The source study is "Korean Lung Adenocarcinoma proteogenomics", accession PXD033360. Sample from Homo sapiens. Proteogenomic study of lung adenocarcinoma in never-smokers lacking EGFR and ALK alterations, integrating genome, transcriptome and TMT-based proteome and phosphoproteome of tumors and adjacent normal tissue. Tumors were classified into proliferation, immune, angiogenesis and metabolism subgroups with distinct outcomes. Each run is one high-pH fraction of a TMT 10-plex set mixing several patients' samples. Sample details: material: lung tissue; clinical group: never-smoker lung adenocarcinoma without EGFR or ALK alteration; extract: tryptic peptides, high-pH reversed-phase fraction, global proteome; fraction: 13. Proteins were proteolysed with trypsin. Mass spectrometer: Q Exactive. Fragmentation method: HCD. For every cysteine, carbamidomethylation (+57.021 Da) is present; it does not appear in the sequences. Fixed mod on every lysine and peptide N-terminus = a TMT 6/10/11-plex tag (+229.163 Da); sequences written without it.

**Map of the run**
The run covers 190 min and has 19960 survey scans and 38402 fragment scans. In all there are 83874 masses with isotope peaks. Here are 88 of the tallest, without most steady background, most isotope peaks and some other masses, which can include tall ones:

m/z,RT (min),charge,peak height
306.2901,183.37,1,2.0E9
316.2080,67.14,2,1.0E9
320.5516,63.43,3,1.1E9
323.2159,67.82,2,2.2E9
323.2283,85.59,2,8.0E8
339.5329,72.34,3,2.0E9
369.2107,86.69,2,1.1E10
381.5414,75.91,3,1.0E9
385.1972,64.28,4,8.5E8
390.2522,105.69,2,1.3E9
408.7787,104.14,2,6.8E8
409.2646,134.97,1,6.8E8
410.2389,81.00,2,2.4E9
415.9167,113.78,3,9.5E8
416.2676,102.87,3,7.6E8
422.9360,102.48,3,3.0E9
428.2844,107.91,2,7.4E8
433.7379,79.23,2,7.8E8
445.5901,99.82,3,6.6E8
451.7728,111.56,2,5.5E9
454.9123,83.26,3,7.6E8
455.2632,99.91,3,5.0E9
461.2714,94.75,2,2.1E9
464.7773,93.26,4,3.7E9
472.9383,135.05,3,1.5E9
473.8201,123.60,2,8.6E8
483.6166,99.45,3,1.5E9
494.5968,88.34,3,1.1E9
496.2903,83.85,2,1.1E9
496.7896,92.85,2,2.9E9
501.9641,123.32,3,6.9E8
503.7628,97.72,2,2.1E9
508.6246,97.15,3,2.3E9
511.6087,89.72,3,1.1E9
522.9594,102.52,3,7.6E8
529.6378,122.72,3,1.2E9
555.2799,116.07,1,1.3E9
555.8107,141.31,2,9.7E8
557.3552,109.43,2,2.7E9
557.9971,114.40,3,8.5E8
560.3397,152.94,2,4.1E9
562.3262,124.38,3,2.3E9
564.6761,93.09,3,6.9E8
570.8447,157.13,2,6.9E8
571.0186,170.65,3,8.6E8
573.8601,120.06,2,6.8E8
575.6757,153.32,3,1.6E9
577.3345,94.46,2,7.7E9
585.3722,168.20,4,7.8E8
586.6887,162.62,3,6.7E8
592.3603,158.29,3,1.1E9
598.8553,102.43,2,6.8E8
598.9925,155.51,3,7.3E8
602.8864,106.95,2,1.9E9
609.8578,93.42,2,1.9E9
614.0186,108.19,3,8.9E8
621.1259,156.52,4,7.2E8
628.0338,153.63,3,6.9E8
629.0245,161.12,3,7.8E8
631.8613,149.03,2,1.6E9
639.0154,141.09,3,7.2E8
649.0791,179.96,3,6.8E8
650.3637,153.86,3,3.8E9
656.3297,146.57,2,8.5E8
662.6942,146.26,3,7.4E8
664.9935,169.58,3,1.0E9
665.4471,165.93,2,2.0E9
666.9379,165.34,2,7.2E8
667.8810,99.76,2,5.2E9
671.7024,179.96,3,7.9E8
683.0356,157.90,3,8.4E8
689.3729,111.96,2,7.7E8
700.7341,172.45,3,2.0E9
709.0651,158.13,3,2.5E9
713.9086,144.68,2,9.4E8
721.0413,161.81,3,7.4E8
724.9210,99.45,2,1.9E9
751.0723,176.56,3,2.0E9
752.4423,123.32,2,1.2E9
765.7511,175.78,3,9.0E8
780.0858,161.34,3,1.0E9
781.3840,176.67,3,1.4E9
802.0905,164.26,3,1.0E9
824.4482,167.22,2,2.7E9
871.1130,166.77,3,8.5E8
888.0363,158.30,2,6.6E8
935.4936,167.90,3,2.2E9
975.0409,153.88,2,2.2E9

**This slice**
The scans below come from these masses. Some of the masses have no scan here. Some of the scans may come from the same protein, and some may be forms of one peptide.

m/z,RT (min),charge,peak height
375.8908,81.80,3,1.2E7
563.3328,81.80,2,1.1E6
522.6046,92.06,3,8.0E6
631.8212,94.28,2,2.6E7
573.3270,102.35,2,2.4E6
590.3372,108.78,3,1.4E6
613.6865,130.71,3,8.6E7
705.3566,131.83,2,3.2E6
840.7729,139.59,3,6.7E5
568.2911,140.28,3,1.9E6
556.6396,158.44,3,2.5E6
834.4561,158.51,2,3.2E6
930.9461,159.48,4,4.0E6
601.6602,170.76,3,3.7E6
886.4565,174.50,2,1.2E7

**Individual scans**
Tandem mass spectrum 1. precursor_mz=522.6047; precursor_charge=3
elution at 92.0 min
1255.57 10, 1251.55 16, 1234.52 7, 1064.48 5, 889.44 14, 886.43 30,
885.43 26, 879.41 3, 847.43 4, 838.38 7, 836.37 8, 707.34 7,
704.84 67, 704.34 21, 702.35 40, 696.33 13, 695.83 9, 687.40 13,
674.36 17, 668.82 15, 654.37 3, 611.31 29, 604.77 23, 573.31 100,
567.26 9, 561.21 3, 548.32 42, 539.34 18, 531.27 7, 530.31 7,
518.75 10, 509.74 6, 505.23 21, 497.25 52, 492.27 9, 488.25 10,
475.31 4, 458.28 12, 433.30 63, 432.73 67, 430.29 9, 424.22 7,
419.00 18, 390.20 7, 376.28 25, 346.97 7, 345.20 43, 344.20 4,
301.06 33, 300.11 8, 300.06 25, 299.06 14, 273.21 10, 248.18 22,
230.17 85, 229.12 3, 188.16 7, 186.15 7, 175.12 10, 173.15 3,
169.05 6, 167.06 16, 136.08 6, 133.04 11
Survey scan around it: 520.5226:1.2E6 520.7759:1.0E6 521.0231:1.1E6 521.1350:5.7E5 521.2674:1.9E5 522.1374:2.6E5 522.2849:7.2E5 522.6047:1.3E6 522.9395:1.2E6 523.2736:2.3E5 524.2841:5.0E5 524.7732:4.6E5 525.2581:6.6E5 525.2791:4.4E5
Top candidate: DLDQ(deam)CRDGK
Est. probability: 99%
From: Protein S100-A10 (S100A10, P60903)
Labelled peaks:
m/z 133.04: imm. C(cam)
m/z 229.12: int. LD
m/z 230.17: intact tag
m/z 344.20: y4-NH3++
m/z 345.20: b1
m/z 376.28: y1
m/z 424.22: y5-NH3++
m/z 430.29: a2
m/z 432.73: y5++
m/z 433.30: y2
m/z 458.28: b2
m/z 488.25: y6-H2O++
m/z 497.25: y6++
m/z 509.74: b6++
m/z 530.31: y3-H2O
m/z 548.32: y3
m/z 561.21: int. DQ(deam)CR
m/z 567.26: b7++
m/z 573.31: b3
m/z 611.31: y8++
m/z 674.36: a4
m/z 687.40: y4-NH3
m/z 702.35: b4
m/z 847.43: y5-NH3

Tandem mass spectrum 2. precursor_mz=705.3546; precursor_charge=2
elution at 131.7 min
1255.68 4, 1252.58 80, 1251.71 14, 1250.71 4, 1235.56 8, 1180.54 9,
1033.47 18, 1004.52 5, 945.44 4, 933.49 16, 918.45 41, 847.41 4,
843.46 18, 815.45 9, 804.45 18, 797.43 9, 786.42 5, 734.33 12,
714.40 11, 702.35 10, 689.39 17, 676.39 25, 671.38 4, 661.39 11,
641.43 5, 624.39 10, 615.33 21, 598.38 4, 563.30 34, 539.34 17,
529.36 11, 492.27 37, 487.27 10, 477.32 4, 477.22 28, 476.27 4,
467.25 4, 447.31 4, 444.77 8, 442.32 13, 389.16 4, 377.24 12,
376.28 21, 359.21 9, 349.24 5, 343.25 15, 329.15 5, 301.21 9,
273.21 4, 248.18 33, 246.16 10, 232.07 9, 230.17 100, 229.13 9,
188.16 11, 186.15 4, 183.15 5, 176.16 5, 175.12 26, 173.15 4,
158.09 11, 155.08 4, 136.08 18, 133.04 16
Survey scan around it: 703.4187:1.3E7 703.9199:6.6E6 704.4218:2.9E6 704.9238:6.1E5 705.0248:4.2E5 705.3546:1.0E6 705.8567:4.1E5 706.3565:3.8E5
Top candidate: FDAIQEACAR
Est. probability: 99%
From: Pulmonary surfactant-associated protein A1 (SFTPA1, Q8IWL2) (or a close relative)
Labelled peaks:
m/z 133.04: imm. C(cam)
m/z 158.09: y1-NH3
m/z 175.12: y1
m/z 229.13: y2-NH3
m/z 230.17: intact tag
m/z 246.16: y2
m/z 329.15: int. QEA
m/z 349.24: a1
m/z 377.24: b1
m/z 389.16: y3-NH3
m/z 477.22: y4
m/z 492.27: b2
m/z 563.30: b3
m/z 676.39: b4
m/z 734.33: y6
m/z 804.45: b5
m/z 847.41: y7
m/z 918.45: y8
m/z 933.49: b6
m/z 1004.52: b7
m/z 1033.47: y9

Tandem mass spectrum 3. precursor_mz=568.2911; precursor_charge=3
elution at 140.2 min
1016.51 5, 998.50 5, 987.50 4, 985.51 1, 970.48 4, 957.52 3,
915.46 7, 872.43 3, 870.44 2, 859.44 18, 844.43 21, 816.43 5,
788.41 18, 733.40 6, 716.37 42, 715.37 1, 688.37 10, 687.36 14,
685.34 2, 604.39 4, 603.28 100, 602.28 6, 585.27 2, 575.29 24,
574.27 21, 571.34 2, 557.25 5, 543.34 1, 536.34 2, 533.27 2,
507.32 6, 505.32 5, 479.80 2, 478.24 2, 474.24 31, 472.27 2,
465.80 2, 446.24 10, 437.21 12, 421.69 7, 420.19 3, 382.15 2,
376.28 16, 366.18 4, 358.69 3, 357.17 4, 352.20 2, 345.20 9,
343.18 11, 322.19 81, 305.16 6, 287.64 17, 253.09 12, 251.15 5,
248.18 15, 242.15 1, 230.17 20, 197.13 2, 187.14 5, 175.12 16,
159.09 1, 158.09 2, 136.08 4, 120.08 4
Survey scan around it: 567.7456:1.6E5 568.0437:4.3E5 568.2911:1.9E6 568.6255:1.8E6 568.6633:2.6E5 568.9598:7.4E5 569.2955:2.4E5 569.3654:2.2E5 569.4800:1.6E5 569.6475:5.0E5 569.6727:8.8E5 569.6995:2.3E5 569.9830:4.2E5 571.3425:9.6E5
Top candidate: DEELQATLHDFR
Est. probability: 99%
From: Pulmonary surfactant-associated protein A1 (SFTPA1, Q8IWL2) (or a close relative)
Labelled peaks:
m/z 120.08: imm. F
m/z 158.09: y1-NH3
m/z 175.12: y1
m/z 230.17: intact tag
m/z 242.15: int. LQ
m/z 251.15: int. LH
m/z 253.09: int. HD
m/z 287.64: y4++
m/z 305.16: y2-NH3
m/z 322.19: y2
m/z 345.20: b1
m/z 352.20: int. TLH
m/z 366.18: int. LHD
m/z 420.19: y3-NH3
m/z 437.21: y3
m/z 446.24: a2
m/z 474.24: b2
m/z 557.25: y4-NH3
m/z 574.27: y4
m/z 575.29: a3
m/z 585.27: b3-H2O
m/z 603.28: b3
m/z 687.36: y5
m/z 688.37: a4
m/z 716.37: b4
m/z 788.41: y6
m/z 816.43: a5
m/z 844.43: b5
m/z 859.44: y7
m/z 915.46: b6
m/z 970.48: y8-NH3
m/z 987.50: y8
m/z 998.50: b7-H2O
m/z 1016.51: b7

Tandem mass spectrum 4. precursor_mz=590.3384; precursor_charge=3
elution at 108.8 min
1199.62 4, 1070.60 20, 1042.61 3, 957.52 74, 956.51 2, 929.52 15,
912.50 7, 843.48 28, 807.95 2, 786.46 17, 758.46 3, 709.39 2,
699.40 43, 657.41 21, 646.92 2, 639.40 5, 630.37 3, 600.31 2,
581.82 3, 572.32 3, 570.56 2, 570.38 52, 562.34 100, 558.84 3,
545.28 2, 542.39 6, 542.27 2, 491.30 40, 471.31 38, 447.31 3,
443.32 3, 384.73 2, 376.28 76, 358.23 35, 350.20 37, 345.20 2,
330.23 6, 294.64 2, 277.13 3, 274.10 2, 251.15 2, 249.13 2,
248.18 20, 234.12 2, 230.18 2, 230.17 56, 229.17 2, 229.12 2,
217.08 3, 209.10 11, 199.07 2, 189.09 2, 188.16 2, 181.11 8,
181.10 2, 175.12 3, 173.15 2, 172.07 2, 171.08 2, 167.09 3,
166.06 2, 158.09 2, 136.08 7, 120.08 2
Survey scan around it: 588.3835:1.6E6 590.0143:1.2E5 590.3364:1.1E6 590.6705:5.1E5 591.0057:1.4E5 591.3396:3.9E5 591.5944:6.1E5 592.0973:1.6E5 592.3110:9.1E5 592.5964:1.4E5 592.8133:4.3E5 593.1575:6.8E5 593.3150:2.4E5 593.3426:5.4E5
Top candidate: QLVSEGNIHADK
Est. probability: 99%
From: Spectrin beta chain, non-erythrocytic 2 (SPTBN2, O15020)
Labelled peaks:
m/z 172.07: int. GN
m/z 181.11: int. HA-CO
m/z 189.09: int. SE-CO
m/z 199.07: int. SE-H2O
m/z 209.10: int. HA
m/z 217.08: int. SE
m/z 230.17: intact tag
m/z 251.15: int. IH
m/z 274.10: int. SEG
m/z 330.23: a1
m/z 350.20: y4++
m/z 358.23: b1
m/z 376.28: y1
m/z 443.32: a2
m/z 471.31: b2
m/z 491.30: y2
m/z 542.39: a3
m/z 562.34: y3
m/z 570.38: b3
m/z 600.31: y9++
m/z 639.40: b4-H2O
m/z 657.41: b4
m/z 699.40: y4
m/z 758.46: a5
m/z 786.46: b5
m/z 843.48: b6
m/z 929.52: a7
m/z 957.52: b7
m/z 1042.61: a8
m/z 1070.60: b8
m/z 1199.62: y9

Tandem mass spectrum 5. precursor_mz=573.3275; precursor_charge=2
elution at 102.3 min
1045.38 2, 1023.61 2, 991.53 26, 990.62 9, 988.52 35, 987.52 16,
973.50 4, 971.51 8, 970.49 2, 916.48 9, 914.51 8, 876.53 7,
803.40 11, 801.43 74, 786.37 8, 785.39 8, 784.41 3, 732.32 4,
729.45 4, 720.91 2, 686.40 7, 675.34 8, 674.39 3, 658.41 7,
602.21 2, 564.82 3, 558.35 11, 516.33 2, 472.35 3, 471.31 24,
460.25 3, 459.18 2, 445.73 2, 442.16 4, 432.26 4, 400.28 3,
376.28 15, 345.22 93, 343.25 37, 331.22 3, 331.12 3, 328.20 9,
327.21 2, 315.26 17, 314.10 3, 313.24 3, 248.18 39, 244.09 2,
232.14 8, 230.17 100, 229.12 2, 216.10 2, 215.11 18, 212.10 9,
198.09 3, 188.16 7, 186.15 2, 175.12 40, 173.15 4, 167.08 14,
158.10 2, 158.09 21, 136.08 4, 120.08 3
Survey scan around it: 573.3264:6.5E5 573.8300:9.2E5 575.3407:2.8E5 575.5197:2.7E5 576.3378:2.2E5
Top candidate: LQSQDLGR
Est. probability: 99%
From: Spectrin beta chain, non-erythrocytic 2 (SPTBN2, O15020)
Labelled peaks:
m/z 158.09: y1-NH3
m/z 175.12: y1
m/z 198.09: int. QS-H2O
m/z 215.11: y2-NH3
m/z 216.10: int. QS
m/z 229.12: int. DL
m/z 230.17: intact tag
m/z 232.14: y2
m/z 244.09: int. QD
m/z 315.26: a1
m/z 327.21: y3-H2O
m/z 328.20: y3-NH3
m/z 331.12: int. SQD
m/z 343.25: b1
m/z 345.22: y3
m/z 459.18: int. QSQD
m/z 460.25: y4
m/z 471.31: b2
m/z 558.35: b3
m/z 564.82: prec-NH3++
m/z 658.41: a4
m/z 675.34: y6
m/z 686.40: b4
m/z 784.41: b5-NH3
m/z 785.39: y7-H2O
m/z 786.37: y7-NH3
m/z 801.43: b5
m/z 803.40: y7
m/z 914.51: b6

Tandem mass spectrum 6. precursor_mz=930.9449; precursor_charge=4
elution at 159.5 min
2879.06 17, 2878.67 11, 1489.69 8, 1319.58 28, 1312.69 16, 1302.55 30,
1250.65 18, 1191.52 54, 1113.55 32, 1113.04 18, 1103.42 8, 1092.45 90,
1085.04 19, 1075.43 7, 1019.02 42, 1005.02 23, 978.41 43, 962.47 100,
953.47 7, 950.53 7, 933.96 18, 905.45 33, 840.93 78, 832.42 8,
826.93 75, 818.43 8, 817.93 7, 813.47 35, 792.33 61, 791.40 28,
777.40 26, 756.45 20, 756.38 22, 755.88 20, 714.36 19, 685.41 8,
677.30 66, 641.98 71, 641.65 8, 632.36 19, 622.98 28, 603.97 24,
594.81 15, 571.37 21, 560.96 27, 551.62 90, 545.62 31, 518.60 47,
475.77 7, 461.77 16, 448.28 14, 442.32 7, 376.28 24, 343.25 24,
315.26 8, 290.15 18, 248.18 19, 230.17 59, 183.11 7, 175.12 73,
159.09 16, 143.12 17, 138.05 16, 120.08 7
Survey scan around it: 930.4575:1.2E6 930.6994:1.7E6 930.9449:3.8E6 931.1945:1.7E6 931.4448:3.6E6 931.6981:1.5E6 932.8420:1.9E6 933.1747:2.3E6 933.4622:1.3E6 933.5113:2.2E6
Top candidate: IVENAGHSFQDM(ox)AVEGGIMGIQVNWDCNLDR
Est. probability: 50%
Also possible: IVENAGHSFQDMAVEGGIM(ox)GIQVNWDCNLDR - 45%
The doubt is over which residue is modified.
From: P2X purinoceptor 4 (P2RX4, Q99571)
Labelled peaks for the leading candidate:
m/z 120.08: imm. F
m/z 159.09: imm. W
m/z 175.12: y1
m/z 230.17: intact tag
m/z 290.15: y2
m/z 315.26: a1
m/z 343.25: b1
m/z 442.32: b2
m/z 475.77: b7++
m/z 571.37: b3
m/z 677.30: y5
m/z 685.41: b4
m/z 714.36: b11++
m/z 756.45: b5
m/z 792.33: y6
m/z 813.47: b6
m/z 950.53: b7
m/z 978.41: y7
m/z 1075.43: y8-NH3
m/z 1092.45: y8
m/z 1191.52: y9
m/z 1302.55: y10-NH3
m/z 1312.69: b10
m/z 1319.58: y10
m/z 1489.69: y12

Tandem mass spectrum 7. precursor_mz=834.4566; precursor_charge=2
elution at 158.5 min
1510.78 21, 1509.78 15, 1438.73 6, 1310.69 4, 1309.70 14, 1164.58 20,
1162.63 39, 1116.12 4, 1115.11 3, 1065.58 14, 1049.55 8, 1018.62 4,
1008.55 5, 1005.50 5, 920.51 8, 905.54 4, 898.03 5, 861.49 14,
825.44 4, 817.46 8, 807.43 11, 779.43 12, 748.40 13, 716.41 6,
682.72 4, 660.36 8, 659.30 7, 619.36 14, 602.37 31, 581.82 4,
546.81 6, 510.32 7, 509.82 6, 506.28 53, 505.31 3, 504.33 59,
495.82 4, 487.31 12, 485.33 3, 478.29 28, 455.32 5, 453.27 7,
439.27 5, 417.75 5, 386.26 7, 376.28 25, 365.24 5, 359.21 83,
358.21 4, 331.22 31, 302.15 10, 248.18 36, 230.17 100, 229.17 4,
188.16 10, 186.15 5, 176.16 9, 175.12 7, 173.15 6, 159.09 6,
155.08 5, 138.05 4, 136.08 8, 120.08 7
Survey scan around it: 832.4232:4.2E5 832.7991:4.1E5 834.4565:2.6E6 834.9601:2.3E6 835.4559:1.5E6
Top candidate: EFPGFLEN(deam)QK
Est. probability: 99%
From: Protein S100-A10 (S100A10, P60903)
Labelled peaks:
m/z 120.08: imm. F
m/z 155.08: int. PG
m/z 230.17: intact tag
m/z 302.15: int. FPG
m/z 331.22: a1
m/z 359.21: b1
m/z 376.28: y1
m/z 478.29: a2
m/z 487.31: y2-NH3
m/z 504.33: y2
m/z 506.28: b2
m/z 581.82: y8++
m/z 619.36: y3
m/z 659.30: int. PGFLEN(deam)
m/z 660.36: b4
m/z 748.40: y4
m/z 779.43: a5
m/z 807.43: b5
m/z 825.44: prec-H2O++
m/z 861.49: y5
m/z 920.51: b6
m/z 1008.55: y6
m/z 1049.55: b7
m/z 1065.58: y7
m/z 1162.63: y8
m/z 1164.58: b8
m/z 1309.70: y9

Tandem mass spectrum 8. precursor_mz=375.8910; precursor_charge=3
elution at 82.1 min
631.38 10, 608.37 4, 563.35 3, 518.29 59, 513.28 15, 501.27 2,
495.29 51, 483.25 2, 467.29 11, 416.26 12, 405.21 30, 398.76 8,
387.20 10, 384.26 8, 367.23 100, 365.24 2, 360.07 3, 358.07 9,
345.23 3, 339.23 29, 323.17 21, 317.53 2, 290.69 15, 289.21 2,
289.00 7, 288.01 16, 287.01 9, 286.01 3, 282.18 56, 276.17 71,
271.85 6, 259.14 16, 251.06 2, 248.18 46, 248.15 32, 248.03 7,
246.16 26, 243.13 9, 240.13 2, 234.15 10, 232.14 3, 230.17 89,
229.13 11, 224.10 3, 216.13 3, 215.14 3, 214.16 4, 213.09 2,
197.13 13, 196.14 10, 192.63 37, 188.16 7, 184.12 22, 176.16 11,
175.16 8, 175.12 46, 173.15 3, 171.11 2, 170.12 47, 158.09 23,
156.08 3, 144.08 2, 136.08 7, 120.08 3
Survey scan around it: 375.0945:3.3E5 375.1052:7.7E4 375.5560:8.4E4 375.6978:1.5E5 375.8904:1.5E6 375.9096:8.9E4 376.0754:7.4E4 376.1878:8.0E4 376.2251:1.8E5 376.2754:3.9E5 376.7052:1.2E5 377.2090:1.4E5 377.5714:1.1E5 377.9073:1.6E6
Top candidate: HQILQ(deam)TR
Est. probability: 99%
From: Pulmonary surfactant-associated protein A1 (SFTPA1, Q8IWL2) (or a close relative)
Labelled peaks:
m/z 158.09: y1-NH3
m/z 175.12: y1
m/z 184.12: b1++
m/z 215.14: int. LQ(deam)-CO
m/z 230.17: intact tag
m/z 243.13: int. LQ(deam)
m/z 248.15: b2++
m/z 259.14: y2-NH3
m/z 276.17: y2
m/z 339.23: a1
m/z 367.23: b1
m/z 387.20: y3-H2O
m/z 405.21: y3
m/z 467.29: a2
m/z 495.29: b2
m/z 501.27: y4-NH3
m/z 518.29: y4
m/z 608.37: b3
m/z 631.38: y5

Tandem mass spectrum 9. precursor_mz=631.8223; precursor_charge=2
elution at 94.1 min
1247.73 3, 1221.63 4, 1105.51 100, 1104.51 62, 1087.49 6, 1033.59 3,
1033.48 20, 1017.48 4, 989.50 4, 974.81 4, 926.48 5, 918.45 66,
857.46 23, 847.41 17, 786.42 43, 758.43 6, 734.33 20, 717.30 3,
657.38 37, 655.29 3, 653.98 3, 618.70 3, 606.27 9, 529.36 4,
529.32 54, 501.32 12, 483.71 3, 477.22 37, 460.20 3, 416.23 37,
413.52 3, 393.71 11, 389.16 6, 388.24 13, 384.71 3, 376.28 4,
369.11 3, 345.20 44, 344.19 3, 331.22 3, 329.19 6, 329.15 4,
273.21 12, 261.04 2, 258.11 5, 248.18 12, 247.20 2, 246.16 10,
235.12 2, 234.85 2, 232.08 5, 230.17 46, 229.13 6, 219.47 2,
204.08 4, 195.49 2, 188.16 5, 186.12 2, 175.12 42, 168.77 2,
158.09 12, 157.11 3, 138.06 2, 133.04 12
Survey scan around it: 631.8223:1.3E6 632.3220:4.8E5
Against scan 2, the neutral mass is about 147.06 Da lighter. Recurring here: that scan's y1, y2, y4, y6, y7 and y8. Moved by the same mass: that scan's b2 to 345.20 (b1 here), b3 to 416.23 (b2 here), b4 to 529.32 (b3 here), b5 to 657.38 (b4 here), b6 to 786.42 (b5 here).
Top candidate: DAIQEACAR
Est. probability: 99%
From: Pulmonary surfactant-associated protein A1 (SFTPA1, Q8IWL2) (or a close relative)
Labelled peaks:
m/z 133.04: imm. C(cam)
m/z 157.11: y1-H2O
m/z 158.09: y1-NH3
m/z 175.12: y1
m/z 204.08: int. AC-CO
m/z 229.13: y2-NH3
m/z 230.17: intact tag
m/z 232.08: int. AC
m/z 246.16: y2
m/z 258.11: int. QE
m/z 329.15: int. QEA
m/z 345.20: b1
m/z 388.24: a2
m/z 389.16: y3-NH3
m/z 416.23: b2
m/z 460.20: y4-NH3
m/z 477.22: y4
m/z 501.32: a3
m/z 529.32: b3
m/z 606.27: y5
m/z 657.38: b4
m/z 717.30: y6-NH3
m/z 734.33: y6
m/z 758.43: a5
m/z 786.42: b5
m/z 847.41: y7
m/z 857.46: b6
m/z 918.45: y8
m/z 989.50: a7
m/z 1017.48: b7

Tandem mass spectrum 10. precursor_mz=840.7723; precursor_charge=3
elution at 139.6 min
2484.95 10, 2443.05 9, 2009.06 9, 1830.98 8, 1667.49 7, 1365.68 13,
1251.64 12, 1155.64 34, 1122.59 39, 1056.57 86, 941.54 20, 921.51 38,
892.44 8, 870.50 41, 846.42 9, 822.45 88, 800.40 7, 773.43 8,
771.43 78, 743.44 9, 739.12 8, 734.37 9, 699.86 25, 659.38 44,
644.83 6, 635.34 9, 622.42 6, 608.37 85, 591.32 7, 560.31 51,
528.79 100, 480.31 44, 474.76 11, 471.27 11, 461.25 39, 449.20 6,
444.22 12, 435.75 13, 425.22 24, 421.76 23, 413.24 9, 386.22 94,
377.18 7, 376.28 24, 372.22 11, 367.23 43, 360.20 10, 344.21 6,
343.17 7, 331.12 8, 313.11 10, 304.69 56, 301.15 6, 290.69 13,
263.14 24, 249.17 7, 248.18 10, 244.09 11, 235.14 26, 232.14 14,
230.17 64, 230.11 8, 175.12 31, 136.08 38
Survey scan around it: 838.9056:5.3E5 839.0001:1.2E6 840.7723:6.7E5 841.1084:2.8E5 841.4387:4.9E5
Top candidate: HLQYVADVNESNVYVVTQGR
Est. probability: 99%
From: Growth factor receptor-bound protein 7 (GRB7, Q14451)
Labelled peaks:
m/z 136.08: imm. Y
m/z 175.12: y1
m/z 230.11: int. TQ
m/z 230.17: intact tag
m/z 232.14: y2
m/z 235.14: int. YV-CO
m/z 244.09: int. NE
m/z 263.14: int. YV
m/z 301.15: int. SNV
m/z 304.69: b3++
m/z 313.11: int. NES-H2O
m/z 331.12: int. NES
m/z 343.17: y3-NH3
m/z 360.20: y3
m/z 367.23: b1
m/z 377.18: int. NVY
m/z 386.22: b4++
m/z 435.75: b5++
m/z 444.22: y4-NH3
m/z 449.20: int. YVAD
m/z 461.25: y4
m/z 471.27: b6++
m/z 480.31: b2
m/z 528.79: b7++
m/z 560.31: y5
m/z 608.37: b3
m/z 635.34: b9++
m/z 659.38: y6
m/z 699.86: b10++
m/z 734.37: b11-H2O++
m/z 743.44: a4
m/z 771.43: b4
m/z 800.40: b12++
m/z 822.45: y7
m/z 870.50: b5
m/z 921.51: y8
m/z 941.54: b6
m/z 1056.57: b7
m/z 1122.59: y10
m/z 1155.64: b8
m/z 1251.64: y11
m/z 1365.68: y12

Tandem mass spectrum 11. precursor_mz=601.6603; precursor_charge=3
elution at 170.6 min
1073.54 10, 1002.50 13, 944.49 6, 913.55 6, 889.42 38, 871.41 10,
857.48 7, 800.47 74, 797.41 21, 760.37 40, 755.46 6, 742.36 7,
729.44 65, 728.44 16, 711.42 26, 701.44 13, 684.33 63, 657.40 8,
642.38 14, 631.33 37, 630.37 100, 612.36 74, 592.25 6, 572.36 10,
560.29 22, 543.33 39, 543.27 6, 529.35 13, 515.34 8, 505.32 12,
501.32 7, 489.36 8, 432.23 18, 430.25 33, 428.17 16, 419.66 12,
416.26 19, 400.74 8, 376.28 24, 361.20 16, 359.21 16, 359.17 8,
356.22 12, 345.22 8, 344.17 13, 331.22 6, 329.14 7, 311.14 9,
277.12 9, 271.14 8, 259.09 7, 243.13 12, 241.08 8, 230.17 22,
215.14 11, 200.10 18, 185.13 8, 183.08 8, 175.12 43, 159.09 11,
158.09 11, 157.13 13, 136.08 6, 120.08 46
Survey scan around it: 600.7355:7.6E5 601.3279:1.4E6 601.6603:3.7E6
Top candidate: EALSVALEEAQAWR isolated at M+1
Est. probability: 99%
From: Growth factor receptor-bound protein 7 (GRB7, Q14451)
Labelled peaks:
m/z 157.13: int. AL-CO
m/z 158.09: y1-NH3
m/z 159.09: imm. W
m/z 175.12: y1
m/z 185.13: int. AL
m/z 200.10: int. AQ
m/z 215.14: int. LE-CO
m/z 230.17: intact tag
m/z 241.08: int. EE-H2O
m/z 243.13: int. LE
m/z 259.09: int. EE
m/z 271.14: int. AQA
m/z 311.14: int. EAQ-H2O
m/z 329.14: int. EAQ
m/z 331.22: a1
m/z 344.17: y2-NH3
m/z 359.21: b1
m/z 361.20: y2
m/z 430.25: b2
m/z 432.23: y3
m/z 515.34: a3
m/z 543.27: y4-NH3
m/z 543.33: b3
m/z 560.29: y4
m/z 612.36: b4-H2O
m/z 630.37: b4
m/z 631.33: y5
m/z 701.44: a5
m/z 711.42: b5-H2O
m/z 729.44: b5
m/z 742.36: y6-H2O
m/z 760.37: y6
m/z 800.47: b6
m/z 871.41: y7-H2O
m/z 889.42: y7
m/z 913.55: b7
m/z 1002.50: y8
m/z 1073.54: y9

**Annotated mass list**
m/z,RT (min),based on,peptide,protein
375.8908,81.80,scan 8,HQILQ(deam)TR,SFTPA1 (or a close relative)
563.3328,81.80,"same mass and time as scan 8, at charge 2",HQILQ(deam)TR,SFTPA1 (or a close relative)
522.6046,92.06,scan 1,DLDQ(deam)CRDGK,S100A10
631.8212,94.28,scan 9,DAIQEACAR,SFTPA1 (or a close relative)
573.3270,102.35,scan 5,LQSQDLGR,SPTBN2
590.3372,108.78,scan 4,QLVSEGNIHADK,SPTBN2
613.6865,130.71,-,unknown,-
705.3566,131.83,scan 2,FDAIQEACAR,SFTPA1 (or a close relative)
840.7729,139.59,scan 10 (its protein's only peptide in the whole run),HLQYVADVNESNVYVVTQGR,GRB7 (rests on one peptide)
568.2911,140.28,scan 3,DEELQATLHDFR,SFTPA1 (or a close relative)
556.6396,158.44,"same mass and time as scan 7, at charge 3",EFPGFLEN(deam)QK,S100A10
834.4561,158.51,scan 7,EFPGFLEN(deam)QK,S100A10
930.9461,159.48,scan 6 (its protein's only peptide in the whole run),IVENAGHSFQDM(ox)AVEGGIMGIQVNWDCNLDR (site uncertain),P2RX4 (rests on one peptide)
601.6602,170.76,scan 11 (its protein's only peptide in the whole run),EALSVALEEAQAWR isolated at M+1,GRB7 (rests on one peptide)
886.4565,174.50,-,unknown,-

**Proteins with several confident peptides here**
- Scans 1 and 7: 2 peptides of Protein S100-A10 (S100A10, P60903). These scans cover residues 38-47 and 58-66 of its 97 residues.
- Scans 2, 3, 8 and 9: 4 peptides of Pulmonary surfactant-associated protein A1 (SFTPA1, Q8IWL2). These scans cover residues 104-122 and 148-157 of its 248 residues. Each could also come from a close relative.
- Scans 4 and 5: 2 peptides of Spectrin beta chain, non-erythrocytic 2 (SPTBN2, O15020). These scans cover residues 554-561 and 1237-1248 of its 2390 residues.
- Scans 10 and 11: 2 peptides of Growth factor receptor-bound protein 7 (GRB7, Q14451). These scans cover residues 271-290 and 390-403 of its 532 residues.